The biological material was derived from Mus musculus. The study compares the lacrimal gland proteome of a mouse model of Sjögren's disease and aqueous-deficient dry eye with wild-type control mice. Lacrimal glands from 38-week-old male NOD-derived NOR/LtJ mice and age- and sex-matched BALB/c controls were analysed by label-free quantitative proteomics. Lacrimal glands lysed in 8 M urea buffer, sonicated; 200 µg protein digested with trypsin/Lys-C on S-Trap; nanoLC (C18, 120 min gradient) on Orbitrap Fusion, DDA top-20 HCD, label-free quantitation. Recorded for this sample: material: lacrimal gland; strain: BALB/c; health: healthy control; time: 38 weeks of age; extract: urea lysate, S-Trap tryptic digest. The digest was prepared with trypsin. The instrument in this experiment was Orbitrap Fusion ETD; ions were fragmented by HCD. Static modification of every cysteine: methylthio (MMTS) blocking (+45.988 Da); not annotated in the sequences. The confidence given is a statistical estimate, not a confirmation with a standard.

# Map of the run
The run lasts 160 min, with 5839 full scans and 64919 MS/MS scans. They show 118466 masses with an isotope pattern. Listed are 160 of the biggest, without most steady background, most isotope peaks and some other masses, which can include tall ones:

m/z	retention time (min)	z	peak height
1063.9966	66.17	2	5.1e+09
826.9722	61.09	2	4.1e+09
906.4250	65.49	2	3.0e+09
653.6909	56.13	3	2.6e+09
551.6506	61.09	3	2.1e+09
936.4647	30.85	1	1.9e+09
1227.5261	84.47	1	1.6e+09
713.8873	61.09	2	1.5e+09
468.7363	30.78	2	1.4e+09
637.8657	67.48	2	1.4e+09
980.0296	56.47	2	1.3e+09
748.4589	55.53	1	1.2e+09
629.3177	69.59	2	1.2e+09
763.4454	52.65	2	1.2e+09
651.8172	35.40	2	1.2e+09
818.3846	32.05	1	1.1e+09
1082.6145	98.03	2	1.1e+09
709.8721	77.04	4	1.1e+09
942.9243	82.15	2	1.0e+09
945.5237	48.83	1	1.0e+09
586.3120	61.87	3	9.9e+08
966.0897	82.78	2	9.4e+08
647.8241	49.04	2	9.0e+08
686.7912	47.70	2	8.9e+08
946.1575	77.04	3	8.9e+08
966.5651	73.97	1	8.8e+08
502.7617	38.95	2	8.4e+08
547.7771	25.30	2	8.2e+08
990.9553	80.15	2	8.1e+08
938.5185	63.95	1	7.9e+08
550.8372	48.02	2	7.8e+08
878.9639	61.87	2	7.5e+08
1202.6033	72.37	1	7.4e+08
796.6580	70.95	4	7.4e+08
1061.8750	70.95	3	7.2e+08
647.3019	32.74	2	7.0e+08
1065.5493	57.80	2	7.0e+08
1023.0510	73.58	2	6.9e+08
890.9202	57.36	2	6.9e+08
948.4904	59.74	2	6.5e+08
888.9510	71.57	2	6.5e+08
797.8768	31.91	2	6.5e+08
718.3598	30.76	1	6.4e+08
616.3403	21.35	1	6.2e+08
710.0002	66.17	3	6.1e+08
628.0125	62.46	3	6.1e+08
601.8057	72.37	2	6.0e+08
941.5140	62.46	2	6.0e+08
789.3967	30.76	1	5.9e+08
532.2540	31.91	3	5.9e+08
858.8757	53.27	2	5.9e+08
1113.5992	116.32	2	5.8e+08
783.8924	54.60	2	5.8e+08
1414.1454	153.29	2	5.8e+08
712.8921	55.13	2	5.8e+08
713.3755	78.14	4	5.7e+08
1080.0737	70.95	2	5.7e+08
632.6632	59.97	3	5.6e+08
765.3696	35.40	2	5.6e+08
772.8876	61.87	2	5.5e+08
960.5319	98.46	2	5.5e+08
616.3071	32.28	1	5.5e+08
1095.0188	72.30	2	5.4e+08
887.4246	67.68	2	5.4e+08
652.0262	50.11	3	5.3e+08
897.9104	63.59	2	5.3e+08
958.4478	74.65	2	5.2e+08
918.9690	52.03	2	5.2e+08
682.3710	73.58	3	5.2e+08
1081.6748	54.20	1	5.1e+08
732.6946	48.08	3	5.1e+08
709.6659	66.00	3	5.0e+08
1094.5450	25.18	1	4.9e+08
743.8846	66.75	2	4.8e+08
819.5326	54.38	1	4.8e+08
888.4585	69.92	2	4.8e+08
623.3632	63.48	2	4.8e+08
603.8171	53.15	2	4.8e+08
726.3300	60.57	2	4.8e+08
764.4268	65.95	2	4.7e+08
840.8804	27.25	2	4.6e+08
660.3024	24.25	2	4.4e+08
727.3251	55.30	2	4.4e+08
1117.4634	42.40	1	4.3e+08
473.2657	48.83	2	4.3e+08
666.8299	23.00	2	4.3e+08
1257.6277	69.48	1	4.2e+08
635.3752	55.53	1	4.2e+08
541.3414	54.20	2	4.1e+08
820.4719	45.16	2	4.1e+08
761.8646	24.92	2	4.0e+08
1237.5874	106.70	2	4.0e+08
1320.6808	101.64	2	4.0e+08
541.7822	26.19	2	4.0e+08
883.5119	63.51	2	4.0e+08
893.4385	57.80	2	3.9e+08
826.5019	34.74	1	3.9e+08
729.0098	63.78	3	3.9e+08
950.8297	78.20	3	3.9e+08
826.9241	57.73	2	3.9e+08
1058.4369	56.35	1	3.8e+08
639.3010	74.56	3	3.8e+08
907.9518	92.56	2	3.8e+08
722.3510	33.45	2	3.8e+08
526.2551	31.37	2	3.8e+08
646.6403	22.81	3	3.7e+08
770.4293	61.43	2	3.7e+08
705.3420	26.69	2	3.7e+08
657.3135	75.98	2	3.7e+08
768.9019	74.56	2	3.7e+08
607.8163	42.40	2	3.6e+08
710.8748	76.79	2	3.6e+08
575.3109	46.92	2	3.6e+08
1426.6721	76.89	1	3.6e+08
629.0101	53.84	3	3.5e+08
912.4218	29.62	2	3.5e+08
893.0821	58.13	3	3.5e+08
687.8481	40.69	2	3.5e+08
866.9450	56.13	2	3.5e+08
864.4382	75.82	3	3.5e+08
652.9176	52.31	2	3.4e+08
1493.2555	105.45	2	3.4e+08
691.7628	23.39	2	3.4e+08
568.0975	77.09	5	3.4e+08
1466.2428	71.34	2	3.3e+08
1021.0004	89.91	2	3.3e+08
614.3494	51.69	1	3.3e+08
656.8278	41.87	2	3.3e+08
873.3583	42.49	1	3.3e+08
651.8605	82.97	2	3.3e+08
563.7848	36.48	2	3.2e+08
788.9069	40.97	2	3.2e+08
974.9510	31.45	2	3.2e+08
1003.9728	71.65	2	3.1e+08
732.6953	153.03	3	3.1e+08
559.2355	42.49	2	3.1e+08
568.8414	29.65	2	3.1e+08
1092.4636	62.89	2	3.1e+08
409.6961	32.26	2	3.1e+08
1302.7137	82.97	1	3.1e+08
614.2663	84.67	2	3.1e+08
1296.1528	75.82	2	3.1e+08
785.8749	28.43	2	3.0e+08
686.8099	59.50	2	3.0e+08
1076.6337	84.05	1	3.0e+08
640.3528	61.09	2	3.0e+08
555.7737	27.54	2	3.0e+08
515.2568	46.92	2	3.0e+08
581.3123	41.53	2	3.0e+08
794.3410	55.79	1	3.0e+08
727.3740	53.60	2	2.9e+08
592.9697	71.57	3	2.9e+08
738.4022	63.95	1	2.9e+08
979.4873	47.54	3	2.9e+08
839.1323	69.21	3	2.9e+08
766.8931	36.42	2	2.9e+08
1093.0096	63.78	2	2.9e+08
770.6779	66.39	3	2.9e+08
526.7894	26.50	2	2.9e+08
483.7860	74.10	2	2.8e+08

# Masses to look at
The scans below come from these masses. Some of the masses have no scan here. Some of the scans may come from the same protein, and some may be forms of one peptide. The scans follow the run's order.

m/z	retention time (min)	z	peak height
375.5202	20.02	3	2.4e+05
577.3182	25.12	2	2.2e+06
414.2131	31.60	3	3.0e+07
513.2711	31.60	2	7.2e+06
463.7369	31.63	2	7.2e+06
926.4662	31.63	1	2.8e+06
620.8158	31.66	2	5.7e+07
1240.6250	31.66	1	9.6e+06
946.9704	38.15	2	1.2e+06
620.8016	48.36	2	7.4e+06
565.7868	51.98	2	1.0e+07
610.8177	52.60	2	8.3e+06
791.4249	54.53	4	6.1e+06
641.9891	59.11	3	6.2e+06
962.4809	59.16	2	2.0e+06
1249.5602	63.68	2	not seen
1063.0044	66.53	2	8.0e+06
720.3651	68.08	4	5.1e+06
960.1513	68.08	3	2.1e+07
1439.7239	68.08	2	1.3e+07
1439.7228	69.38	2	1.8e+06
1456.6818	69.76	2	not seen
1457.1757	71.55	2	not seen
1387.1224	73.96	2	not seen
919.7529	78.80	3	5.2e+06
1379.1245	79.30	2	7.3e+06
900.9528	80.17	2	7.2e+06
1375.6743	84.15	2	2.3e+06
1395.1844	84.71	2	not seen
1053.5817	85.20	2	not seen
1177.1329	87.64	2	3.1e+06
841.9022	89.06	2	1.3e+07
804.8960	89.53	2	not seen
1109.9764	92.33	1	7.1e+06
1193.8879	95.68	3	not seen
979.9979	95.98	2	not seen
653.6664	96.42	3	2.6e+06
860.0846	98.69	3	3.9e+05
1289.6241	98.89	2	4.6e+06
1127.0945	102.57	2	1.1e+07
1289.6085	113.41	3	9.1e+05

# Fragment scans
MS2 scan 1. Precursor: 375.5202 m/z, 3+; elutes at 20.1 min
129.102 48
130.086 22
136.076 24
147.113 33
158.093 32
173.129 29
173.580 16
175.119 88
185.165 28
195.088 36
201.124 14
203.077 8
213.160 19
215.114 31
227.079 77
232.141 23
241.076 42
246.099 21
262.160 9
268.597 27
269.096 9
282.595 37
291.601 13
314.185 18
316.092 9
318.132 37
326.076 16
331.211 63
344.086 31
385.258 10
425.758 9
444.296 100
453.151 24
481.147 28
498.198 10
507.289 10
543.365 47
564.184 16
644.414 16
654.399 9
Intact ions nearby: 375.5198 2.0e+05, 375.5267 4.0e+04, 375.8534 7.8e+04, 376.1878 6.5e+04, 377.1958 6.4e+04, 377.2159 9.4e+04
Suggested sequence: HGCHTVIVGR
Confidence: 0.99
Competing matches: -
Explained peaks:
| m/z | ion |
|---|---|
| 158.09 | y1-NH3 |
| 173.13 | int. TV-CO |
| 175.12 | y1 |
| 185.17 | int. VI-CO |
| 195.09 | b2 |
| 201.12 | int. TV |
| 213.16 | int. VI |
| 215.11 | y2-NH3 |
| 232.14 | y2 |
| 241.08 | b4(2+) |
| 282.60 | b5-H2O(2+) |
| 291.60 | b5(2+) |
| 314.19 | y3-NH3 |
| 316.09 | a3 |
| 326.08 | b3-H2O |
| 331.21 | y3 |
| 344.09 | b3 |
| 444.30 | y4 |
| 453.15 | a4 |
| 481.15 | b4 |
| 543.37 | y5 |
| 564.18 | b5-H2O |
| 644.41 | y6 |

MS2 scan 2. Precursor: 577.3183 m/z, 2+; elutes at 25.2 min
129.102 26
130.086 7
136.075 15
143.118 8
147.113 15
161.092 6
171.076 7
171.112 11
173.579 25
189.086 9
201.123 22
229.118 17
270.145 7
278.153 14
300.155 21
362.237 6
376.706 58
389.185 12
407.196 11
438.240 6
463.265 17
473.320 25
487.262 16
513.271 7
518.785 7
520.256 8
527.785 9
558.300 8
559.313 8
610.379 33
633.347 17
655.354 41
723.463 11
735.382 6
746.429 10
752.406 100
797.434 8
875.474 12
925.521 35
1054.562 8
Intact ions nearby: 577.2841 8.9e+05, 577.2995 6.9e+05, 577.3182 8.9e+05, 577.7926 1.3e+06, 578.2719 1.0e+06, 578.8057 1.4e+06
Suggested sequence: VESDIHGLRK
Confidence: 0.99
Competing matches: -
Explained peaks:
| m/z | ion |
|---|---|
| 129.10 | y1-H2O |
| 130.09 | y1-NH3 |
| 147.11 | y1 |
| 201.12 | a2 |
| 229.12 | b2 |
| 362.24 | y6(2+) |
| 463.27 | y8(2+) |
| 473.32 | y4 |
| 518.79 | y9-H2O(2+) |
| 527.79 | y9(2+) |
| 610.38 | y5 |
| 723.46 | y6 |
| 925.52 | y8 |
| 1054.56 | y9 |

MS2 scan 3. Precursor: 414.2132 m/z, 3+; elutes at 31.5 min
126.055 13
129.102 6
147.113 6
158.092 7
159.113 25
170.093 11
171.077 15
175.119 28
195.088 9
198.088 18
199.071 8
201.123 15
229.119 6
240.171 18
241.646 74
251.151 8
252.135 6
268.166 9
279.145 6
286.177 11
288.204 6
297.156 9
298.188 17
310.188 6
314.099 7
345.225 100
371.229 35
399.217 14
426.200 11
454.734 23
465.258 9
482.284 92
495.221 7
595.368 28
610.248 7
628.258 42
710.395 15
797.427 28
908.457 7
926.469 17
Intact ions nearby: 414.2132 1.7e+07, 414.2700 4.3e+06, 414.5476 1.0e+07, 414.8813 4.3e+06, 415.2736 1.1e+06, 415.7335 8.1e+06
Suggested sequence: QSVESDIHGLR
Confidence: 0.99
Competing matches: -
Explained peaks:
| m/z | ion |
|---|---|
| 158.09 | y1-NH3 |
| 175.12 | y1 |
| 195.09 | int. HG |
| 198.09 | b2-H2O |
| 199.07 | b2-NH3 |
| 201.12 | int. VE-CO |
| 229.12 | int. VE |
| 241.65 | y4(2+) |
| 251.15 | int. IH |
| 288.20 | y2 |
| 297.16 | b3-H2O |
| 298.19 | y5(2+) |
| 345.23 | y3 |
| 399.22 | y7(2+) |
| 426.20 | b4-H2O |
| 454.73 | y8-H2O(2+) |
| 465.26 | y4-NH3 |
| 482.28 | y4 |
| 595.37 | y5 |
| 628.26 | b6-H2O |
| 710.40 | y6 |
| 797.43 | y7 |
| 908.46 | y8-H2O |
| 926.47 | y8 |

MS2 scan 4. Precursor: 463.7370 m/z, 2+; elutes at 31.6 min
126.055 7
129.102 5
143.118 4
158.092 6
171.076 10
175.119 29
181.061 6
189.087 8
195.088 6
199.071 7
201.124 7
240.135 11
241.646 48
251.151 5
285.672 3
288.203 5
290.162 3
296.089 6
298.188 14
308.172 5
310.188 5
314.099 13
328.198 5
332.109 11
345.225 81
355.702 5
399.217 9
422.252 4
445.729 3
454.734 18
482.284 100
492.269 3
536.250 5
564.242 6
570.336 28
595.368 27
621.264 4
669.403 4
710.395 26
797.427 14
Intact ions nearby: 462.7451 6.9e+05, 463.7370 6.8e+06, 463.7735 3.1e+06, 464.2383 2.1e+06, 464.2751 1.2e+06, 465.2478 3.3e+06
Compared with scan 3, this peptide measures about 314.16 Da lighter. Recurring here: scan 3's y3, y4, y4(2+), y5, y5(2+), y6, y7 and y7(2+).
Suggested sequence: ESDIHGLR
Confidence: 0.99
Competing matches: -
Explained peaks:
| m/z | ion |
|---|---|
| 158.09 | y1-NH3 |
| 175.12 | y1 |
| 189.09 | a2 |
| 195.09 | int. HG |
| 199.07 | b2-H2O |
| 241.65 | y4(2+) |
| 251.15 | int. IH |
| 288.20 | y2 |
| 298.19 | y5(2+) |
| 308.17 | int. IHG |
| 314.10 | b3-H2O |
| 328.20 | y3-NH3 |
| 332.11 | b3 |
| 345.23 | y3 |
| 355.70 | y6(2+) |
| 399.22 | y7(2+) |
| 454.73 | precursor-H2O(2+) |
| 482.28 | y4 |
| 564.24 | b5-H2O |
| 595.37 | y5 |
| 621.26 | b6-H2O |
| 710.40 | y6 |
| 797.43 | y7 |

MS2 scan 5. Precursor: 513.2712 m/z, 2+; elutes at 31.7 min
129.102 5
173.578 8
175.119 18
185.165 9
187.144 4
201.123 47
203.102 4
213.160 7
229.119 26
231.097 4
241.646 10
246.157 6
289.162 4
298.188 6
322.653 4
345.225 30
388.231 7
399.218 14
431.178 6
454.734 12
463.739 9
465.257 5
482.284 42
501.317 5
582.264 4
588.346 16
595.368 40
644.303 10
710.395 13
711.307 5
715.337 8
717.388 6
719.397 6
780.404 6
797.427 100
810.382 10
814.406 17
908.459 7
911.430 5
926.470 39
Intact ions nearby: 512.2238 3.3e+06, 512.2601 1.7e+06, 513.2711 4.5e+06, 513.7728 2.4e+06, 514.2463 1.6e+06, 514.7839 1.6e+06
Relative to scan 4, the neutral mass is about 99.07 Da heavier. The peaks in common include scan 4's y3, y4, y4(2+), y5, y5(2+), y6, y7 and y7(2+). Shifted by that mass: that scan's b3 to 431.18 (b4 here).
Suggested sequence: VESDIHGLR
Confidence: 0.99
Competing matches: -
Explained peaks:
| m/z | ion |
|---|---|
| 175.12 | y1 |
| 201.12 | a2 |
| 229.12 | b2 |
| 241.65 | y4(2+) |
| 298.19 | y5(2+) |
| 345.23 | y3 |
| 399.22 | y7(2+) |
| 431.18 | b4 |
| 454.73 | y8-H2O(2+) |
| 463.74 | y8(2+) |
| 465.26 | y4-NH3 |
| 482.28 | y4 |
| 595.37 | y5 |
| 710.40 | y6 |
| 780.40 | y7-NH3 |
| 797.43 | y7 |
| 908.46 | y8-H2O |
| 926.47 | y8 |

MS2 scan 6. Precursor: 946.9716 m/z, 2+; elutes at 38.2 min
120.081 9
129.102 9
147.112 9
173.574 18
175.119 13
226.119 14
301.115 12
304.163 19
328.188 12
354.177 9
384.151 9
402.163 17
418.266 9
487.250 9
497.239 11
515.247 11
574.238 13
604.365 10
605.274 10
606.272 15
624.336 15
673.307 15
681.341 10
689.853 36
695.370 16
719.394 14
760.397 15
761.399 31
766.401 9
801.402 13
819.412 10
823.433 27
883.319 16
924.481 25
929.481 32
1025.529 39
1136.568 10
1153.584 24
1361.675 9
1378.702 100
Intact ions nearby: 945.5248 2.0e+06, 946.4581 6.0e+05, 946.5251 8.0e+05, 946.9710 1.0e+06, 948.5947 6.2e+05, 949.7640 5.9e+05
Suggested sequence: ITN(+0.98)GQPQQTTGAASGGYIK
Confidence: 0.95
Competing matches: -
Explained peaks:
| m/z | ion |
|---|---|
| 129.10 | y1-H2O |
| 147.11 | y1 |
| 226.12 | int. QP |
| 301.12 | int. N(+0.98)GQ |
| 354.18 | int. QPQ |
| 402.16 | int. TN(+0.98)GQ |
| 487.25 | a5 |
| 497.24 | b5-H2O |
| 515.25 | b5 |
| 624.34 | y6 |
| 681.34 | y14-NH3(2+) |
| 689.85 | y14(2+) |
| 695.37 | y7 |
| 823.43 | y9 |
| 924.48 | y10 |
| 1025.53 | y11 |
| 1136.57 | y12-NH3 |
| 1153.58 | y12 |
| 1361.68 | y14-NH3 |
| 1378.70 | y14 |

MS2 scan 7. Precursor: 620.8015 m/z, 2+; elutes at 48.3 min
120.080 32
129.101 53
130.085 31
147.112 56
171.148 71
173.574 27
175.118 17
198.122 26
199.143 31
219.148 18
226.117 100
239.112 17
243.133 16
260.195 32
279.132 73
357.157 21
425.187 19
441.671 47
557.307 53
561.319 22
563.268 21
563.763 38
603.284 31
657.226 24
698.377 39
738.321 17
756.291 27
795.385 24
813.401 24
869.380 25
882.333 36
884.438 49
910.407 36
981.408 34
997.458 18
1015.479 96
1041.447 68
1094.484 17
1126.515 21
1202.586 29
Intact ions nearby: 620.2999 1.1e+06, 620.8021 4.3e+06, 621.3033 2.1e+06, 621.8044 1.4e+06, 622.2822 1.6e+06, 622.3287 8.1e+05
Suggested sequence: PQMADHSDVLK
Confidence: 0.99
Competing matches: -
Explained peaks:
| m/z | ion |
|---|---|
| 129.10 | y1-H2O |
| 130.09 | y1-NH3 |
| 147.11 | y1 |
| 198.12 | a2 |
| 226.12 | b2 |
| 260.20 | y2 |
| 357.16 | b3 |
| 441.67 | b8(2+) |
| 561.32 | y5 |
| 563.27 | y10-H2O(2+) |
| 563.76 | y10-NH3(2+) |
| 698.38 | y6 |
| 795.39 | y7-H2O |
| 813.40 | y7 |
| 882.33 | b8 |
| 884.44 | y8 |
| 981.41 | b9 |
| 1015.48 | y9 |
| 1094.48 | b10 |
| 1126.52 | y10-NH3 |

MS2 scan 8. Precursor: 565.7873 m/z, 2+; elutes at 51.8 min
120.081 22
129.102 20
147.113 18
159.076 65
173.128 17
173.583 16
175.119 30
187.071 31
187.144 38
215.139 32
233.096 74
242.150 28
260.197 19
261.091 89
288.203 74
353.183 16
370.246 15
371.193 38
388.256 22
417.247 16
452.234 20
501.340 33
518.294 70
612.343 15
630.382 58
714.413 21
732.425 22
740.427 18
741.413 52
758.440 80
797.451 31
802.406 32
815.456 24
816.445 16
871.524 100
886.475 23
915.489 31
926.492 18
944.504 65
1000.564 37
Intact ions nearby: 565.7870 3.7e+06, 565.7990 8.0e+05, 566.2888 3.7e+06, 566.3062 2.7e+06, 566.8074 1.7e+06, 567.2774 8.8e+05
Suggested sequence: unassigned

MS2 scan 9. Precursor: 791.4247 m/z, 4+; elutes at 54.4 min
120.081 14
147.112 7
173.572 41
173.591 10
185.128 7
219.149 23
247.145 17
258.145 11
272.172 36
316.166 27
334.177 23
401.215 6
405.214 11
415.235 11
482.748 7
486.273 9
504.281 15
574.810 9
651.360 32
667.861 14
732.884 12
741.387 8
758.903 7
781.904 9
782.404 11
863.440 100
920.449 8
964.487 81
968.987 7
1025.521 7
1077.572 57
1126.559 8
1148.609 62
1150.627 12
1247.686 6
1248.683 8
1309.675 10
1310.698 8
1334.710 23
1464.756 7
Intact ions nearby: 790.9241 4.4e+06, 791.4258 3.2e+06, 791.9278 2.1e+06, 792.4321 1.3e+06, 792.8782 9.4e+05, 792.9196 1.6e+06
Suggested sequence: AIASLHHLAALQGSLSQPQITGQGTLEHQR
Confidence: 0.60
Competing matches: something unlisted [0.40]
Explained peaks:
| m/z | ion |
|---|---|
| 185.13 | b2 |
| 732.88 | y13(2+) |
| 968.99 | y18(2+) |
| 1025.52 | y9 |
| 1126.56 | y10 |
| 1464.76 | y13 |
Another precursor seems to contribute: VFSVAITPDHLEPR, 2+, precursor 790.92. Ions: b2 247.15, y2 272.17, b3 334.18, y3 401.22, b5 504.28, y5 651.36, y7 863.44, y8 964.49, y9 1077.57, y10 1148.61, b12 1309.68, y12 1334.71

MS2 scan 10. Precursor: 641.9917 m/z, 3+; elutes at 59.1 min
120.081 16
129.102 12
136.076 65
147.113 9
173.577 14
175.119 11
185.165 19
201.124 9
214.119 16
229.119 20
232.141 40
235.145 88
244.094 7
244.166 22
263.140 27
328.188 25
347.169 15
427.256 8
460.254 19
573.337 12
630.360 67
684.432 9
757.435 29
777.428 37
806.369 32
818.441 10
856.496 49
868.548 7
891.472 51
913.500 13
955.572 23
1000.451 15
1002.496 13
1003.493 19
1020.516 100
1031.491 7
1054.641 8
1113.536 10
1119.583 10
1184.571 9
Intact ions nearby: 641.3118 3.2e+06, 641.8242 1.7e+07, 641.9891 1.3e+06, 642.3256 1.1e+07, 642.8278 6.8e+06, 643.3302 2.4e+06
Suggested sequence: VNIDGGAIALGHPLGASGCR
Confidence: 0.85
Competing matches: something unlisted [0.15]
Explained peaks:
| m/z | ion |
|---|---|
| 175.12 | y1 |
| 214.12 | b2 |
| 806.37 | y8 |
| 1000.45 | y10 |
| 1113.54 | y11 |
| 1184.57 | y12 |
Another precursor seems to contribute: YVENFGLIDGR, 2+, precursor 641.82. Ions: y2 232.14, b2 263.14, y3 347.17, y4 460.25, y5 573.34, y6 630.36, y7 777.43, y8 891.47, y9 1020.52, y10 1119.58

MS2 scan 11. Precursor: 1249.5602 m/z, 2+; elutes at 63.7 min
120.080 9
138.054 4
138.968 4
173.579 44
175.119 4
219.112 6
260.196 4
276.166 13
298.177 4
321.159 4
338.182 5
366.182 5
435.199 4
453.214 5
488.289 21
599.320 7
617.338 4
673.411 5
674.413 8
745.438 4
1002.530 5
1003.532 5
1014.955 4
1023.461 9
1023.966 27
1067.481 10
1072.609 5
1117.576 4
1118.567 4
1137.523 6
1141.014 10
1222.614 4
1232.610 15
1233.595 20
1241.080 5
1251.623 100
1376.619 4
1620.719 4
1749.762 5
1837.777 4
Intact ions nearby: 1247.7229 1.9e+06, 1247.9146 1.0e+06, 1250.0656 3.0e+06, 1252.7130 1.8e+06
Suggested sequence: FAFSPLSEEDEEDEQKEPMLK
Confidence: 0.90
Competing matches: -
Explained peaks:
| m/z | ion |
|---|---|
| 120.08 | F immonium |
| 219.11 | b2 |
| 260.20 | y2 |
| 298.18 | int. SPL |
| 338.18 | a3 |
| 366.18 | b3 |
| 435.20 | b4-H2O |
| 453.21 | b4 |
| 488.29 | y4 |
| 599.32 | y5-H2O |
| 617.34 | y5 |
| 745.44 | y6 |
| 1002.53 | y8 |
| 1003.53 | y8+i |
| 1014.96 | y17-NH3(2+) |
| 1023.46 | y17(2+) |
| 1117.58 | y9 |

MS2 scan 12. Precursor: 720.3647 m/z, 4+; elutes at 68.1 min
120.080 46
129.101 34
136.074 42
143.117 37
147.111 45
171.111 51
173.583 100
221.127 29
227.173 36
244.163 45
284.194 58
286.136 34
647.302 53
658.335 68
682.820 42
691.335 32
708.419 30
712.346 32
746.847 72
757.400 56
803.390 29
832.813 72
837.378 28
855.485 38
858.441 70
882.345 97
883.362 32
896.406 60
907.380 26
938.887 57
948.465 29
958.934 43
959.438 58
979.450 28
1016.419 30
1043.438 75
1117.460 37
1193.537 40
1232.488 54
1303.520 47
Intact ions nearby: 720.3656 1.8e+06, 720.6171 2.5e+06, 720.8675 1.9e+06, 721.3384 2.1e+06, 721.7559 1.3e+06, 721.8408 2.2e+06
Suggested sequence: KNHEEEVQGLEAQIASSGLTVEVDAPK
Confidence: 0.90
Competing matches: -
Explained peaks:
| m/z | ion |
|---|---|
| 129.10 | y1-H2O |
| 147.11 | y1 |
| 244.16 | y2 |
| 286.14 | int. VDA |
| 647.30 | b11(2+) |
| 658.34 | y6 |
| 682.82 | b12(2+) |
| 746.85 | b13(2+) |
| 757.40 | y7 |
| 803.39 | b14(2+) |
| 858.44 | y8 |

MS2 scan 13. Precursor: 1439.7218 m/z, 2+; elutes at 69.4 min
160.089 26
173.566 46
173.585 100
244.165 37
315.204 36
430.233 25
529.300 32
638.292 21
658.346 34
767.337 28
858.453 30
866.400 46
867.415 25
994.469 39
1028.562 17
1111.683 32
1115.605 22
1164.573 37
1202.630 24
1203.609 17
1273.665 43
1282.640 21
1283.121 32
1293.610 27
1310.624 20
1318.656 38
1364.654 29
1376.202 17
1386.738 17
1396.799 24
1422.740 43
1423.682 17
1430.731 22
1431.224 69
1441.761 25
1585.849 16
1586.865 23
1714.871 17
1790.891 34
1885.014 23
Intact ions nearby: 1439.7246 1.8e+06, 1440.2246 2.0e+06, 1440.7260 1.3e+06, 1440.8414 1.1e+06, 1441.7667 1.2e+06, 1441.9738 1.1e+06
Same neutral mass as scan 12, at another charge. Shared peaks include that scan's y2, y6 and y8.
Suggested sequence: KNHEEEVQGLEAQIASSGLTVEVDAPK
Confidence: 0.99
Competing matches: -
Explained peaks:
| m/z | ion |
|---|---|
| 244.17 | y2 |
| 315.20 | y3 |
| 430.23 | y4 |
| 529.30 | y5 |
| 638.29 | b5 |
| 658.35 | y6 |
| 767.34 | b6 |
| 858.45 | y8 |
| 866.40 | b7 |
| 994.47 | b8 |
| 1028.56 | y10 |
| 1115.61 | y11 |
| 1164.57 | b10 |
| 1202.63 | y12 |
| 1273.67 | y13 |
| 1282.64 | b24(2+) |
| 1293.61 | b11 |
| 1318.66 | y25(2+) |
| 1364.65 | b12 |
| 1386.74 | y14 |
| 1430.73 | precursor-H2O(2+) |
| 1431.22 | precursor-NH3(2+) |
| 1585.85 | y16 |
| 1586.87 | y16+i |
| 1714.87 | y17 |
| 1885.01 | y19 |

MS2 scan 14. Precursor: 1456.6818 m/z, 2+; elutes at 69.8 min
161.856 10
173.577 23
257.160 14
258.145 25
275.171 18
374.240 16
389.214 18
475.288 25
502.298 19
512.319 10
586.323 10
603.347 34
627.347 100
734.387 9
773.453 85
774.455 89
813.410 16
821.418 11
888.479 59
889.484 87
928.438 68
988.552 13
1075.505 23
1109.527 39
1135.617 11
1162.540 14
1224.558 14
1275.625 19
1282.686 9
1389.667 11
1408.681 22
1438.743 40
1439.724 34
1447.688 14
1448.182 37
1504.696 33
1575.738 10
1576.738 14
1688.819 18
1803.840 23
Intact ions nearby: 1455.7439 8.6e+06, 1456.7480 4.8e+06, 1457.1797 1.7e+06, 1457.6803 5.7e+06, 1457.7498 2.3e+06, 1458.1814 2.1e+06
Suggested sequence: RLLEDGEDFSLNDALDSSNSMQTVQK
Confidence: 0.99
Competing matches: -
Explained peaks:
| m/z | ion |
|---|---|
| 257.16 | y2-H2O |
| 258.15 | y2-NH3 |
| 275.17 | y2 |
| 374.24 | y3 |
| 475.29 | y4 |
| 512.32 | b4 |
| 586.32 | y5-NH3 |
| 603.35 | y5 |
| 627.35 | b5 |
| 734.39 | y6 |
| 813.41 | b7 |
| 821.42 | y7 |
| 928.44 | b8 |
| 1075.51 | b9 |
| 1109.53 | y10 |
| 1162.54 | b10 |
| 1224.56 | y11 |
| 1275.63 | b11 |
| 1389.67 | b12 |
| 1408.68 | y13 |
| 1447.69 | precursor-H2O(2+) |
| 1448.18 | precursor-NH3(2+) |
| 1504.70 | b13 |
| 1575.74 | b14 |
| 1576.74 | b14+i |
| 1688.82 | b15 |
| 1803.84 | b16 |

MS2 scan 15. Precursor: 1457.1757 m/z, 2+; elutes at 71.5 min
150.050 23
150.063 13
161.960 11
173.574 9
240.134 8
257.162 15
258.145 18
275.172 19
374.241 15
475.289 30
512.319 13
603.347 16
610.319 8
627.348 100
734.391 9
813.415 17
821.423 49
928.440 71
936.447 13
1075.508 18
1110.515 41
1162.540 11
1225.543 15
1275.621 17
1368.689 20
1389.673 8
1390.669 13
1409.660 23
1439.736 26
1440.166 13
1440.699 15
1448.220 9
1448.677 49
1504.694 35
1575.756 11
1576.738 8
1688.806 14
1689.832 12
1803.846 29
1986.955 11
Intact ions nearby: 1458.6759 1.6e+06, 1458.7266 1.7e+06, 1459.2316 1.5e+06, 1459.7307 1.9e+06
Against scan 14, the neutral mass is about 0.99 Da heavier. The peaks in common include that scan's b15, b16, y2, y3, y4, y5, y6 and y7. Shifted by that mass: that scan's y10 to 1110.52, y11 to 1225.54, y13 to 1409.66.
Suggested sequence: RLLEDGEDFSLNDALDSSN(+0.98)SMQTVQK
Confidence: 0.99
Competing matches: -
Explained peaks:
| m/z | ion |
|---|---|
| 257.16 | y2-H2O |
| 258.15 | y2-NH3 |
| 275.17 | y2 |
| 374.24 | y3 |
| 475.29 | y4 |
| 512.32 | b4 |
| 603.35 | y5 |
| 610.32 | b5-NH3 |
| 627.35 | b5 |
| 734.39 | y6 |
| 813.42 | b7 |
| 821.42 | y7 |
| 928.44 | b8 |
| 936.45 | y8 |
| 1075.51 | b9 |
| 1110.52 | y10 |
| 1162.54 | b10 |
| 1225.54 | y11 |
| 1275.62 | b11 |
| 1389.67 | b12 |
| 1390.67 | b12+i |
| 1409.66 | y13 |
| 1448.68 | precursor-NH3(2+) |
| 1504.69 | b13 |
| 1688.81 | b15 |
| 1803.85 | b16 |

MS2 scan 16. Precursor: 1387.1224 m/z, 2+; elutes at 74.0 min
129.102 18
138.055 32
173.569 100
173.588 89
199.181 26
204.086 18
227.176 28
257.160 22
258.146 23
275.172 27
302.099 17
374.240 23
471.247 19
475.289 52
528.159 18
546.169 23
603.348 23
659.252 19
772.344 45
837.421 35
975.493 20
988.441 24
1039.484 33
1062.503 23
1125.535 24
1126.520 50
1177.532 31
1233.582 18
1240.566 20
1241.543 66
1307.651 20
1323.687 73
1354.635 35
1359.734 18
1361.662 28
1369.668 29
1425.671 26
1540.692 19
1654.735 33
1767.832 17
Compared with scan 15, this peptide measures about 140.11 Da lighter. Recurring here: scan 15's y2, y3, y4 and y5.
Suggested sequence: LLEDGEDFSLNDALDSSN(+0.98)SM(+15.99)QTVQK
Confidence: 0.98
Competing matches: -
Explained peaks:
| m/z | ion |
|---|---|
| 129.10 | y1-H2O |
| 199.18 | a2 |
| 227.18 | b2 |
| 258.15 | y2-NH3 |
| 275.17 | y2 |
| 302.10 | int. EDG |
| 374.24 | y3 |
| 471.25 | b4 |
| 475.29 | y4 |
| 603.35 | y5 |
| 772.34 | b7 |
| 837.42 | y7 |
| 988.44 | b9-H2O |
| 1039.48 | y9 |
| 1126.52 | y10 |
| 1233.58 | b11 |
| 1241.54 | y11 |
| 1354.64 | y12 |
| 1361.66 | y13-CH4SO |
| 1425.67 | y13 |
| 1540.69 | y14 |
| 1654.74 | y15 |
| 1767.83 | y16 |

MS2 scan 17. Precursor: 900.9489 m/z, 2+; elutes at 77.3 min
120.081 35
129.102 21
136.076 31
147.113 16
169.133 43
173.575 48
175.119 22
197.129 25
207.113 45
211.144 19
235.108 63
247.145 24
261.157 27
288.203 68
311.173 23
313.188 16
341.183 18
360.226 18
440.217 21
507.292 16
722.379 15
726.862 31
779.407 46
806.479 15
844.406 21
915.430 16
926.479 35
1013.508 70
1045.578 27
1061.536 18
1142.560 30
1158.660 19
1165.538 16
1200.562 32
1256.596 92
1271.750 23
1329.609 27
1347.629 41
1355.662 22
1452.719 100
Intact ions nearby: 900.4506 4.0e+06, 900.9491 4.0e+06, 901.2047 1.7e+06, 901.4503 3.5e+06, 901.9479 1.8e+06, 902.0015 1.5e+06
Suggested sequence: LPSGVFSSDFQEFVNK
Confidence: 0.90
Competing matches: -
Explained peaks:
| m/z | ion |
|---|---|
| 120.08 | F immonium |
| 129.10 | y1-H2O |
| 147.11 | y1 |
| 211.14 | b2 |
| 261.16 | y2 |
| 341.18 | int. PSGV |
| 360.23 | y3 |
| 507.29 | y4 |
| 844.41 | y15(2+) |
| 1165.54 | b11 |
| 1200.56 | y10 |
| 1329.61 | y11-H2O |
| 1347.63 | y11 |
Another precursor seems to contribute: AYLPVNESFGFTADLR, 2+, precursor 900.45. Ions: y1 175.12, b2 235.11, y2 288.20, y7 779.41, y8 926.48, y9 1013.51, y10 1142.56, y11 1256.60, y12 1355.66, y13 1452.72

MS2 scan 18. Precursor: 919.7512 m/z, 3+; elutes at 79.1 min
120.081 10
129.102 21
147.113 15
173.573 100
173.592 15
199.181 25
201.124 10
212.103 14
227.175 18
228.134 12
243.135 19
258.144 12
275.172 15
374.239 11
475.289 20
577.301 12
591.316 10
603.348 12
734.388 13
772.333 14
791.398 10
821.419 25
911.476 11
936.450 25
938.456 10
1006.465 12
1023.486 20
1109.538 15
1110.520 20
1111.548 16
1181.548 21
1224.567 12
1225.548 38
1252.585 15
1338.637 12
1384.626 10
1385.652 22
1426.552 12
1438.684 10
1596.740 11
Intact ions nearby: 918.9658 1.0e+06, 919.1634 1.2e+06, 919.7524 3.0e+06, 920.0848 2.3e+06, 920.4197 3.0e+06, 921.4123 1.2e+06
Compared with scan 16, this peptide measures about 16.00 Da lighter. Recurring here: that scan's b2, b7, y2, y3, y4 and y5. Moved by the same mass: that scan's y7 to 821.42, y9 to 1023.49, y10 to 1110.52, y11 to 1225.55, y12 to 1338.64.
Suggested sequence: LLEDGEDFSLNDALDSSN(+0.98)SMQTVQK
Confidence: 0.99
Competing matches: -
Explained peaks:
| m/z | ion |
|---|---|
| 120.08 | F immonium |
| 129.10 | y1-H2O |
| 147.11 | y1 |
| 199.18 | a2 |
| 201.12 | int. SL |
| 227.18 | b2 |
| 228.13 | int. LN |
| 243.14 | int. LE |
| 258.14 | y2-NH3 |
| 275.17 | y2 |
| 374.24 | y3 |
| 475.29 | y4 |
| 603.35 | y5 |
| 734.39 | y6 |
| 772.33 | b7 |
| 821.42 | y7 |
| 936.45 | y8 |
| 1006.47 | y9-NH3 |
| 1023.49 | y9 |
| 1110.52 | y10 |
| 1225.55 | y11 |
| 1338.64 | y12 |

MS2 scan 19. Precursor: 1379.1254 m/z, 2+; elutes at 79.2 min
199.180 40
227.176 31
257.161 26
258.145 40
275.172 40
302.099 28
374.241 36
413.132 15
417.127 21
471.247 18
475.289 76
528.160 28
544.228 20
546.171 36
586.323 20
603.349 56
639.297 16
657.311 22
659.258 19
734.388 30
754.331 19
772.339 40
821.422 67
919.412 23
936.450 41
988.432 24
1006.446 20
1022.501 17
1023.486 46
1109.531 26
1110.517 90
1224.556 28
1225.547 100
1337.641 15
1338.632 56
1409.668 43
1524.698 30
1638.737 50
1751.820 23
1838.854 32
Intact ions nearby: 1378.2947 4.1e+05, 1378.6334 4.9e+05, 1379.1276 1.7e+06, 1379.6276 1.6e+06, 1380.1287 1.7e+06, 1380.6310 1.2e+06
Same neutral mass as scan 18, at another charge and at about the same time. The peaks in common include scan 18's y5, y6, y7, y8, y9, y10, y11 and y12.
Suggested sequence: LLEDGEDFSLNDALDSSN(+0.98)SMQTVQK
Confidence: 0.98
Competing matches: -
Explained peaks:
| m/z | ion |
|---|---|
| 199.18 | a2 |
| 227.18 | b2 |
| 257.16 | y2-H2O |
| 258.15 | y2-NH3 |
| 275.17 | y2 |
| 302.10 | int. EDG |
| 374.24 | y3 |
| 417.13 | int. DGED |
| 471.25 | b4 |
| 475.29 | y4 |
| 586.32 | y5-NH3 |
| 603.35 | y5 |
| 639.30 | b6-H2O |
| 657.31 | b6 |
| 734.39 | y6 |
| 754.33 | b7-H2O |
| 772.34 | b7 |
| 821.42 | y7 |
| 919.41 | b8 |
| 936.45 | y8 |
| 988.43 | b9-H2O |
| 1006.45 | b9 |
| 1023.49 | y9 |
| 1110.52 | y10 |
| 1225.55 | y11 |
| 1338.63 | y12 |
| 1409.67 | y13 |
| 1524.70 | y14 |
| 1638.74 | y15 |
| 1751.82 | y16 |
| 1838.85 | y17 |

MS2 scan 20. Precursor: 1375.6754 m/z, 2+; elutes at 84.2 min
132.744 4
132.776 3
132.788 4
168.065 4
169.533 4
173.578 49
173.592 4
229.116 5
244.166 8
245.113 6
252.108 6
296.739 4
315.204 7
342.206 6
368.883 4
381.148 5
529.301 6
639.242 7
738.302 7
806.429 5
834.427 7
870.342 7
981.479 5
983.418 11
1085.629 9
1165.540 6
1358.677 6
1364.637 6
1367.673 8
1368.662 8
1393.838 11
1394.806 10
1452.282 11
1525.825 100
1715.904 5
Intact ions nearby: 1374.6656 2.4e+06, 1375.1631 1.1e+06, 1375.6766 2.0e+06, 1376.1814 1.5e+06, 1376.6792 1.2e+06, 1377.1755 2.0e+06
Relative to scan 13, the neutral mass is about 128.09 Da lighter. Recurring here: scan 13's y2, y3 and y5. Moved by the same mass: scan 13's b6 to 639.24 (b5 here), b7 to 738.30 (b6 here).
Suggested sequence: NHEEEVQGLEAQIASSGLTVEVDAPK
Confidence: 0.90
Competing matches: -
Explained peaks:
| m/z | ion |
|---|---|
| 244.17 | y2 |
| 252.11 | b2 |
| 315.20 | y3 |
| 381.15 | b3 |
| 529.30 | y5 |
| 639.24 | b5 |
| 738.30 | b6 |

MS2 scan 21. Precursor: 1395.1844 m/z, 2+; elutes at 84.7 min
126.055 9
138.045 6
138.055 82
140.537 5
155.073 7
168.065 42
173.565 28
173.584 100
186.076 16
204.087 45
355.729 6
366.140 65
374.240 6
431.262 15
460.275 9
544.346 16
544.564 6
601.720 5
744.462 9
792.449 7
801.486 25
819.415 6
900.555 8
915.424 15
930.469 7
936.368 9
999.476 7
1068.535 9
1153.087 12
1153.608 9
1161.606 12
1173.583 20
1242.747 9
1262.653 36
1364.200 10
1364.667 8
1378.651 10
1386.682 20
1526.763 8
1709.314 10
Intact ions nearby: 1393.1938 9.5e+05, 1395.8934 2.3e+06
Suggested sequence: ITNDAREDEMEENLTQVGSILGNLK
Confidence: 0.90
Competing matches: -
Explained peaks:
| m/z | ion |
|---|---|
| 374.24 | y3 |
| 431.26 | y4 |
| 544.35 | y5 |
| 744.46 | y7 |
| 801.49 | y8 |
| 900.56 | y9 |
| 915.42 | b8 |
| 1173.58 | y21(2+) |
| 1242.75 | y12 |
| 1386.68 | precursor-NH3(2+) |

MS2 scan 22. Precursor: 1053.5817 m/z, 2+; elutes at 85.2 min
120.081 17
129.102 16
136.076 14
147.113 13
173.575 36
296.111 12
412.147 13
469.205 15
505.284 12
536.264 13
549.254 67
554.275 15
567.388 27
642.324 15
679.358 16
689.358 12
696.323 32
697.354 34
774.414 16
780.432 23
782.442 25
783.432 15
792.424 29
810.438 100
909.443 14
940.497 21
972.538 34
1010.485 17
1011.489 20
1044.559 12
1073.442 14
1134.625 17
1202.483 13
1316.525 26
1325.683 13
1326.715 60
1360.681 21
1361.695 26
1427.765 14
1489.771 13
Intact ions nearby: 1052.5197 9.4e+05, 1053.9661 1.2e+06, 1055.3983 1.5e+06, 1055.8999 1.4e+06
Suggested sequence: LLPAFHTPSGIPWALLNMK
Confidence: 0.90
Competing matches: -
Explained peaks:
| m/z | ion |
|---|---|
| 120.08 | F immonium |
| 129.10 | y1-H2O |
| 147.11 | y1 |
| 505.28 | y4 |
| 774.41 | y14-NH3(2+) |
| 780.43 | b7 |
| 940.50 | y17(2+) |
| 972.54 | y8 |
| 1044.56 | precursor-H2O(2+) |
| 1134.63 | b11 |
| 1326.72 | y12 |
| 1427.77 | y13 |

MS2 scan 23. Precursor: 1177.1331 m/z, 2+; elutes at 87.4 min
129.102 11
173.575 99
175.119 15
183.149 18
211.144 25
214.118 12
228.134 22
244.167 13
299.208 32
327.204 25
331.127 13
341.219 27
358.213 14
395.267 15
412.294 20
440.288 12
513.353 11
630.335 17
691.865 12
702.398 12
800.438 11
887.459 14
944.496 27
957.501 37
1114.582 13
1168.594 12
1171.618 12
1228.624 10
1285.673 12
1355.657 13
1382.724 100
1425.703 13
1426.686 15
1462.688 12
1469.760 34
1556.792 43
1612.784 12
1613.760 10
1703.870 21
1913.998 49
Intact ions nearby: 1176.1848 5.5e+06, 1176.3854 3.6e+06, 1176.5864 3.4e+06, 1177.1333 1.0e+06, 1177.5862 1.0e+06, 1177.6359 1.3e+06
Suggested sequence: VGGLLPLFSSPGGGGLGSGLGGGLGGGR
Confidence: 0.99
Competing matches: -
Explained peaks:
| m/z | ion |
|---|---|
| 129.10 | a2 |
| 175.12 | y1 |
| 183.15 | int. LP-CO |
| 211.14 | int. LP |
| 214.12 | b3 |
| 228.13 | int. GGL |
| 299.21 | a4 |
| 327.20 | b4 |
| 341.22 | int. GGLL |
| 358.21 | int. PLF |
| 412.29 | a5 |
| 440.29 | b5 |
| 630.34 | y8 |
| 691.87 | y18(2+) |
| 800.44 | y10 |
| 887.46 | y11 |
| 944.50 | y12 |
| 957.50 | y23(2+) |
| 1114.58 | y14 |
| 1171.62 | y15 |
| 1228.62 | y16 |
| 1285.67 | y17 |
| 1382.72 | y18 |
| 1469.76 | y19 |
| 1556.79 | y20 |
| 1703.87 | y21 |
| 1914.00 | y23 |

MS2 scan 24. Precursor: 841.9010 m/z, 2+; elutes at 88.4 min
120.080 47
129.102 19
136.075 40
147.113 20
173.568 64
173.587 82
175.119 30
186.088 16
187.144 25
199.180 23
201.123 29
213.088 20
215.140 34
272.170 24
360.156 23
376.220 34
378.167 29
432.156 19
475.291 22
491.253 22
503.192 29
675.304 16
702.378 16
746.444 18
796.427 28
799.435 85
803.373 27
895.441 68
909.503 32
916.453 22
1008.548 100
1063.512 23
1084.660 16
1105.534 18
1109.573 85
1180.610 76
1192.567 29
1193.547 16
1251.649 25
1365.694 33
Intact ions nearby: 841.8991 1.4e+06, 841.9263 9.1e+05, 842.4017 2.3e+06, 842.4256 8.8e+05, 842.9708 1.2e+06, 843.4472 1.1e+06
Suggested sequence: ADMGGAATICSAIVSAAK
Confidence: 0.99
Competing matches: -
Explained peaks:
| m/z | ion |
|---|---|
| 129.10 | y1-H2O |
| 147.11 | y1 |
| 186.09 | int. GGA |
| 201.12 | y2-NH3 |
| 376.22 | y4 |
| 432.16 | b5 |
| 475.29 | y5 |
| 503.19 | b6 |
| 746.44 | y8 |
| 895.44 | y9 |
| 1109.57 | y11 |
| 1180.61 | y12 |
| 1251.65 | y13 |
| 1365.69 | y15 |

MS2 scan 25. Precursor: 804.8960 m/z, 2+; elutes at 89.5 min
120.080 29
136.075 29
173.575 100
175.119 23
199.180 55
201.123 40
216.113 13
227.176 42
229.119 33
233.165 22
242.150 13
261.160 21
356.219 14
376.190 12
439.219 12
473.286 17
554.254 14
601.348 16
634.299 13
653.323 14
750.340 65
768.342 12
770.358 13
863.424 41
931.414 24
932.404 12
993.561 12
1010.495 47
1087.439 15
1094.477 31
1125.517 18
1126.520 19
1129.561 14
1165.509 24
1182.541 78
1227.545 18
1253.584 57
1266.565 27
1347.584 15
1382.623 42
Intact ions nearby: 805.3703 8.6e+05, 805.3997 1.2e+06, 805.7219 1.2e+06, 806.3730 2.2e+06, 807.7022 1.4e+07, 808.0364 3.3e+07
Suggested sequence: LLEAGDFICQALNR
Confidence: 0.99
Competing matches: -
Explained peaks:
| m/z | ion |
|---|---|
| 120.08 | F immonium |
| 175.12 | y1 |
| 199.18 | a2 |
| 227.18 | b2 |
| 233.17 | int. FI-CO |
| 261.16 | int. FI |
| 356.22 | b3 |
| 376.19 | int. DFI |
| 473.29 | y4 |
| 554.25 | y9-H2O(2+) |
| 601.35 | y5 |
| 750.34 | y6 |
| 863.42 | y7 |
| 1010.50 | y8 |
| 1125.52 | y9 |
| 1126.52 | y9+i |
| 1165.51 | y10-NH3 |
| 1182.54 | y10 |
| 1253.58 | y11 |
| 1382.62 | y12 |

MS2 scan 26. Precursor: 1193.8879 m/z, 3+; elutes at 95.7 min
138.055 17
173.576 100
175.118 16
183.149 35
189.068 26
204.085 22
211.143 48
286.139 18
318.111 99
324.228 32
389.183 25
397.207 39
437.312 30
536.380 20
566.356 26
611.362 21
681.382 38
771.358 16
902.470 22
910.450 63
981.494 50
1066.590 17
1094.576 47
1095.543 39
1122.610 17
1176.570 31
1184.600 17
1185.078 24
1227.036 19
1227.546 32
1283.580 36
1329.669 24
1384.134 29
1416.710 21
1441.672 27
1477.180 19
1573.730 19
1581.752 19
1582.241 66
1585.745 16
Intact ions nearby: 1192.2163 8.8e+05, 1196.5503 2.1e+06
Suggested sequence: MGEVPLADSILCDGLTDAFHNYHMGITAENVAK as its M+1 isotope
Confidence: 0.45
Competing matches: MGEVPLADSILCDGLTDAFHN(+0.98)YHMGITAENVAK [0.05]; MGEVPLADSILCDGLTDAFHNYHMGITAEN(+0.98)VAK [0.05]; something unlisted [0.45]
Explained peaks, taking the likeliest candidate:
| m/z | ion |
|---|---|
| 189.07 | b2 |
| 318.11 | b3 |
| 1227.04 | y22(2+) |
| 1227.55 | y22(2+)+i |
| 1283.58 | y23(2+) |

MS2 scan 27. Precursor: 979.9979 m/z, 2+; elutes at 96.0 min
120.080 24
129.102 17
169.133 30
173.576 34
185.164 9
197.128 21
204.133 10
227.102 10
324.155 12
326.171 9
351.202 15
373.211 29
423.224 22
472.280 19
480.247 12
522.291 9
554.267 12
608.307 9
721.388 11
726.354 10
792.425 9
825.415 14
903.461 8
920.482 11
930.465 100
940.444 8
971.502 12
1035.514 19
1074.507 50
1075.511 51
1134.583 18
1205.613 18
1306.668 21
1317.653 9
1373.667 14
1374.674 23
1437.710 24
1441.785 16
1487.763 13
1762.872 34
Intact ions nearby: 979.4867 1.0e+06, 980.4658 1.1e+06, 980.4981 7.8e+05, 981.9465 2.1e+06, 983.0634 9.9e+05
Suggested sequence: VPPEVMTAVDQALQEFGK
Confidence: 0.99
Competing matches: -
Explained peaks:
| m/z | ion |
|---|---|
| 120.08 | F immonium |
| 129.10 | y1-H2O |
| 169.13 | a2 |
| 197.13 | b2 |
| 204.13 | y2 |
| 227.10 | int. PE |
| 324.16 | int. PPE |
| 326.17 | int. PEV |
| 351.20 | y3 |
| 423.22 | b4 |
| 480.25 | y4 |
| 522.29 | b5 |
| 554.27 | int. PPEVM |
| 608.31 | y5 |
| 721.39 | y6 |
| 792.43 | y7 |
| 825.42 | b8 |
| 903.46 | y8-NH3 |
| 920.48 | y8 |
| 930.47 | y17(2+) |
| 1035.51 | y9 |
| 1134.58 | y10 |
| 1205.61 | y11 |
| 1306.67 | y12 |
| 1437.71 | y13 |
| 1762.87 | y16 |

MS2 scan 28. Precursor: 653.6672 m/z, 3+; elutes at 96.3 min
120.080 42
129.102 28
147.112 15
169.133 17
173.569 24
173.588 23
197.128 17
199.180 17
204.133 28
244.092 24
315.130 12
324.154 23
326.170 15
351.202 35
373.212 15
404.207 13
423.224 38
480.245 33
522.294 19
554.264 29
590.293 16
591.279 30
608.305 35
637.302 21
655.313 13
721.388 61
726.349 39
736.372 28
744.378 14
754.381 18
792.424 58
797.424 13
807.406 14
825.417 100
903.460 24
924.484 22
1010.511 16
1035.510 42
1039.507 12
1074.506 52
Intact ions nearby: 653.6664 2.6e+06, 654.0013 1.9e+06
The same neutral mass as scan 27, at another charge and at about the same time. The peaks in common include scan 27's b8, y2, y3, y4, y5, y6, y7 and y9.
Suggested sequence: VPPEVMTAVDQALQEFGK
Confidence: 0.98
Competing matches: -
Explained peaks:
| m/z | ion |
|---|---|
| 120.08 | F immonium |
| 129.10 | y1-H2O |
| 147.11 | y1 |
| 169.13 | a2 |
| 197.13 | b2 |
| 204.13 | y2 |
| 244.09 | int. DQ |
| 315.13 | int. DQA |
| 324.15 | int. PPE |
| 326.17 | int. PEV |
| 351.20 | y3 |
| 423.22 | b4 |
| 480.25 | y4 |
| 522.29 | b5 |
| 554.26 | int. PPEVM |
| 590.29 | y5-H2O |
| 591.28 | y5-NH3 |
| 608.31 | y5 |
| 655.31 | int. PPEVMT |
| 721.39 | y6 |
| 736.37 | b7-H2O |
| 754.38 | b7 |
| 792.42 | y7 |
| 797.42 | a8 |
| 807.41 | b8-H2O |
| 825.42 | b8 |
| 903.46 | y8-NH3 |
| 924.48 | b9 |
| 1035.51 | y9 |
| 1039.51 | b10 |

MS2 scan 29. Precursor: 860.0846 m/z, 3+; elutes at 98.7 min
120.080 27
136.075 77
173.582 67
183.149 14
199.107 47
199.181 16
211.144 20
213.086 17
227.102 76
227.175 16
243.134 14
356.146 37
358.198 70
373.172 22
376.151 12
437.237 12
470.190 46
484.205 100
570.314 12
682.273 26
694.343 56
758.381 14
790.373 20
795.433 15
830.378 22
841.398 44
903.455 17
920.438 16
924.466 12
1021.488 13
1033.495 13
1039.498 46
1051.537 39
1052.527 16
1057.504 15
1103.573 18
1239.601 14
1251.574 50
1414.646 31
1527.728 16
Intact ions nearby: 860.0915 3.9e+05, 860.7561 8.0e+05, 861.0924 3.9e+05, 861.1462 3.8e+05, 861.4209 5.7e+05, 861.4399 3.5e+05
Suggested sequence: LLLDDPQEDPDYLPLPEEQPEL
Confidence: 0.90
Competing matches: -
Explained peaks:
| m/z | ion |
|---|---|
| 136.08 | Y immonium |
| 199.18 | a2 |
| 227.18 | b2 |
| 243.13 | y2-H2O |
| 356.15 | int. PEE |
| 358.20 | y3 |
| 376.15 | int. PDY |
| 470.19 | int. DPQE |
| 484.21 | int. PEEQ |
| 570.31 | b5 |
| 682.27 | int. PQEDPD |
| 694.34 | int. PLPEEQ |
| 795.43 | b7 |
| 841.40 | y7 |
| 924.47 | b8 |
| 1021.49 | b9-H2O |
| 1039.50 | b9 |
| 1051.54 | y9 |
| 1251.57 | b11 |
| 1414.65 | b12 |
| 1527.73 | b13 |

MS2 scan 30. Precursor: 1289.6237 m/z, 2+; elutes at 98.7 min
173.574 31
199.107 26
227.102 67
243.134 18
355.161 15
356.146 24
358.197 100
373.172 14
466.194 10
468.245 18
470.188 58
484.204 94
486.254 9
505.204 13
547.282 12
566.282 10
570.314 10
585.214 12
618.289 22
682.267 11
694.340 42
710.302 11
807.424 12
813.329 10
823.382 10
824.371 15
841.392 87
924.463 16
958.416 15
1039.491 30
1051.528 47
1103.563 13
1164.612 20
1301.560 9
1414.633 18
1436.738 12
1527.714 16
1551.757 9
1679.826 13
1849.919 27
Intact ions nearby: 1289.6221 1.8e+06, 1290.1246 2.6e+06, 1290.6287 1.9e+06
The same neutral mass as scan 29, at another charge and at about the same time. Recurring here: that scan's b5, b8, b9, b12, b13, y3, y7 and y9.
Suggested sequence: LLLDDPQEDPDYLPLPEEQPEL
Confidence: 0.90
Competing matches: -
Explained peaks:
| m/z | ion |
|---|---|
| 199.11 | int. PE-CO |
| 227.10 | int. PE |
| 243.13 | y2-H2O |
| 355.16 | int. PQE |
| 356.15 | int. PEE |
| 358.20 | y3 |
| 468.25 | y4-H2O |
| 470.19 | int. DPQE |
| 484.20 | int. PEEQ |
| 486.25 | y4 |
| 566.28 | int. PLPEE |
| 570.31 | b5 |
| 682.27 | int. PQEDPD |
| 694.34 | int. PLPEEQ |
| 710.30 | int. PEEQPE |
| 823.38 | y7-H2O |
| 824.37 | y7-NH3 |
| 841.39 | y7 |
| 924.46 | b8 |
| 1039.49 | b9 |
| 1051.53 | y9 |
| 1164.61 | y10 |
| 1414.63 | b12 |
| 1527.71 | b13 |

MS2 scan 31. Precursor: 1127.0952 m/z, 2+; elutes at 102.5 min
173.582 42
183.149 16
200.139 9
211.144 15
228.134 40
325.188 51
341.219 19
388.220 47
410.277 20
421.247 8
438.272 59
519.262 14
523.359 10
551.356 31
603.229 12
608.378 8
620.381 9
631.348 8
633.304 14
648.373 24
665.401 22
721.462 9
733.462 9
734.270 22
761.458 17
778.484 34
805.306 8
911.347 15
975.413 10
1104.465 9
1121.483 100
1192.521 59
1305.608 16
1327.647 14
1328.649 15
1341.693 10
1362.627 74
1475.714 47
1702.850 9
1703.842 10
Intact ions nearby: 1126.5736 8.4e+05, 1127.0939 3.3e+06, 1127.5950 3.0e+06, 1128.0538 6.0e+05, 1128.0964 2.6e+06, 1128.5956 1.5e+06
Suggested sequence: LNLPINIIGLAPLCENMPSGK
Confidence: 0.99
Competing matches: -
Explained peaks:
| m/z | ion |
|---|---|
| 183.15 | int. LP-CO |
| 200.14 | a2 |
| 211.14 | int. LP |
| 228.13 | b2 |
| 325.19 | int. NLP |
| 341.22 | b3 |
| 388.22 | y4 |
| 410.28 | a4 |
| 421.25 | b4-NH3 |
| 438.27 | b4 |
| 519.26 | y5 |
| 523.36 | a5 |
| 551.36 | b5 |
| 603.23 | int. PLCEN |
| 608.38 | int. PINIIG |
| 633.30 | y6 |
| 648.37 | b6-NH3 |
| 665.40 | b6 |
| 734.27 | int. PLCENM |
| 761.46 | b7-NH3 |
| 778.48 | b7 |
| 911.35 | y8 |
| 1104.47 | y10-NH3 |
| 1121.48 | y10 |
| 1192.52 | y11 |
| 1305.61 | y12 |
| 1362.63 | y13 |
| 1475.71 | y14 |
| 1702.85 | y16 |
| 1703.84 | y16+i |

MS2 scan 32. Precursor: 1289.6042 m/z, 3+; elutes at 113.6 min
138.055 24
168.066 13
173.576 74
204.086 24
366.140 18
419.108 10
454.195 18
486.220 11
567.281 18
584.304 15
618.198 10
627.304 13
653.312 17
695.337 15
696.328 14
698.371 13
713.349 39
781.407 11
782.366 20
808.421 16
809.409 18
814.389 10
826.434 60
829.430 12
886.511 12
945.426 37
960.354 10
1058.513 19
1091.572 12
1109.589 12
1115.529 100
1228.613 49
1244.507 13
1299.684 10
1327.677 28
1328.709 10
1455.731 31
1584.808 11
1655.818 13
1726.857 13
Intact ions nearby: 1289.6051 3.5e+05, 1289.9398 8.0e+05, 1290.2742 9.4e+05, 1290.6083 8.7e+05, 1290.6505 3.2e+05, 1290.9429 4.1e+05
Suggested sequence: QVQDLELPSVEVDPCGDAQAAAEGAVLGLYEYDDLK
Confidence: 0.90
Competing matches: -
Explained peaks:
| m/z | ion |
|---|---|
| 419.11 | int. DPCG |
| 454.20 | b4-NH3 |
| 486.22 | int. QDLE |
| 567.28 | b5-NH3 |
| 584.30 | b5 |
| 627.30 | int. PSVEVD |
| 653.31 | y5 |
| 695.34 | b6-H2O |
| 696.33 | b6-NH3 |
| 713.35 | b6 |
| 782.37 | y6 |
| 808.42 | b7-H2O |
| 809.41 | b7-NH3 |
| 826.43 | b7 |
| 945.43 | y7 |
| 1058.51 | y8 |
| 1091.57 | b10-H2O |
| 1109.59 | b10 |
| 1115.53 | y9 |
| 1228.61 | y10 |
| 1327.68 | y11 |
| 1455.73 | y13 |
| 1584.81 | y14 |
| 1655.82 | y15 |
| 1726.86 | y16 |

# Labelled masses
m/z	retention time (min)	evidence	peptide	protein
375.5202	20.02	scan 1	HGCHTVIVGR	Decr2
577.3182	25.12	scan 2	VESDIHGLRK	Krt18 (or a close relative)
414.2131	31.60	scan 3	QSVESDIHGLR	Krt18 (or a close relative)
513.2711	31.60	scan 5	VESDIHGLR	Krt18 (or a close relative)
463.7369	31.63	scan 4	ESDIHGLR	Krt18 (or a close relative)
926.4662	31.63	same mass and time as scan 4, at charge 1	ESDIHGLR	Krt18 (or a close relative)
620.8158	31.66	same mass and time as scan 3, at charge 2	QSVESDIHGLR	Krt18 (or a close relative)
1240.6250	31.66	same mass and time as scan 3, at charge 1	QSVESDIHGLR	Krt18 (or a close relative)
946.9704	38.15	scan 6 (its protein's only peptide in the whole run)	ITN(+0.98)GQPQQTTGAASGGYIK	Snap23 (rests on one peptide)
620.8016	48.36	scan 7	PQMADHSDVLK	Hmgcl
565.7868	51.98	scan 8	unassigned	-
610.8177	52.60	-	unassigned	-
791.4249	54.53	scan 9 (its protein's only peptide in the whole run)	AIASLHHLAALQGSLSQPQITGQGTLEHQR (uncertain)	Ints10, if the peptide is right (rests on one peptide)
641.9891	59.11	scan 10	VNIDGGAIALGHPLGASGCR	Acat2
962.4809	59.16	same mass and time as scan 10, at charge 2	VNIDGGAIALGHPLGASGCR	Acat2
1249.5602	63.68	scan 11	FAFSPLSEEDEEDEQKEPMLK	Tmem87a
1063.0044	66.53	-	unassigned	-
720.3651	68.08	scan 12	KNHEEEVQGLEAQIASSGLTVEVDAPK	Krt18 (or a close relative)
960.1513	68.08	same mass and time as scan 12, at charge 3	KNHEEEVQGLEAQIASSGLTVEVDAPK	Krt18 (or a close relative)
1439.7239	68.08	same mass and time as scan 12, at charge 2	KNHEEEVQGLEAQIASSGLTVEVDAPK	Krt18 (or a close relative)
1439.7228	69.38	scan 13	KNHEEEVQGLEAQIASSGLTVEVDAPK	Krt18 (or a close relative)
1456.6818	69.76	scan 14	RLLEDGEDFSLNDALDSSNSMQTVQK	Krt18 (or a close relative)
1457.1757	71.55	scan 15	RLLEDGEDFSLNDALDSSN(+0.98)SMQTVQK	Krt18 (or a close relative)
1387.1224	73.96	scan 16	LLEDGEDFSLNDALDSSN(+0.98)SM(+15.99)QTVQK	Krt18 (or a close relative)
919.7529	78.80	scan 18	LLEDGEDFSLNDALDSSN(+0.98)SMQTVQK	Krt18 (or a close relative)
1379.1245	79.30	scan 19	LLEDGEDFSLNDALDSSN(+0.98)SMQTVQK	Krt18 (or a close relative)
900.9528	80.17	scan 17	LPSGVFSSDFQEFVNK	Map2k2
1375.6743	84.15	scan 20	NHEEEVQGLEAQIASSGLTVEVDAPK	Krt18 (or a close relative)
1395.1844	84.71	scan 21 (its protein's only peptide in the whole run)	ITNDAREDEMEENLTQVGSILGNLK	Snap23 (rests on one peptide)
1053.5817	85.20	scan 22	LLPAFHTPSGIPWALLNMK	Man1a1
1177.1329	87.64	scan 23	VGGLLPLFSSPGGGGLGSGLGGGLGGGR	Man1a1
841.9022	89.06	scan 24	ADMGGAATICSAIVSAAK	Lap3
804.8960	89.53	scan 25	LLEAGDFICQALNR	Hmgcl
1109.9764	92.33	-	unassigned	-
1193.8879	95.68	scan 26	MGEVPLADSILCDGLTDAFHNYHMGITAENVAK as its M+1 isotope (only a guess)	Acat2, if the peptide is right
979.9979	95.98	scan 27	VPPEVMTAVDQALQEFGK	Decr2
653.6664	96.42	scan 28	VPPEVMTAVDQALQEFGK	Decr2
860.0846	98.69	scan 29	LLLDDPQEDPDYLPLPEEQPEL	Derl3
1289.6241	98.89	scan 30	LLLDDPQEDPDYLPLPEEQPEL	Derl3
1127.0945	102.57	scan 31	LNLPINIIGLAPLCENMPSGK	Lap3
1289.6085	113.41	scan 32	QVQDLELPSVEVDPCGDAQAAAEGAVLGLYEYDDLK	Lap3

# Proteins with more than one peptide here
- Scans 1, 27 and 28: 2 peptides of Peroxisomal 2,4-dienoyl-CoA reductase [(3E)-enoyl-CoA-producing] (Decr2, Q9WV68). These scans cover residues 51-60 and 89-106 of its 292 residues.
- Scans 2, 3, 4, 5, 12, 13, 14, 15, 16, 18, 19 and 20: 8 peptides of Keratin, type I cytoskeletal 18 (Krt18, P05784). These scans cover residues 169-180, 208-234 and 375-400 of its 423 residues.
- Scans 6 and 21: 2 peptides of Synaptosomal-associated protein 23 (Snap23, O09044). These scans cover residues 122-140 and 142-166 of its 210 residues.
- Scans 7 and 25: 2 peptides of Hydroxymethylglutaryl-CoA lyase, mitochondrial (Hmgcl, P38060). These scans cover residues 83-93 and 299-312 of its 325 residues.
- Scans 22 and 23: 2 peptides of Mannosyl-oligosaccharide 1,2-alpha-mannosidase IA (Man1a1, P45700). These scans cover residues 3-30 and 314-332 of its 655 residues.
- Scans 24, 31 and 32: 3 peptides of Cytosol aminopeptidase (Lap3, Q9CPY7). These scans cover residues 131-166 and 304-342 of its 519 residues.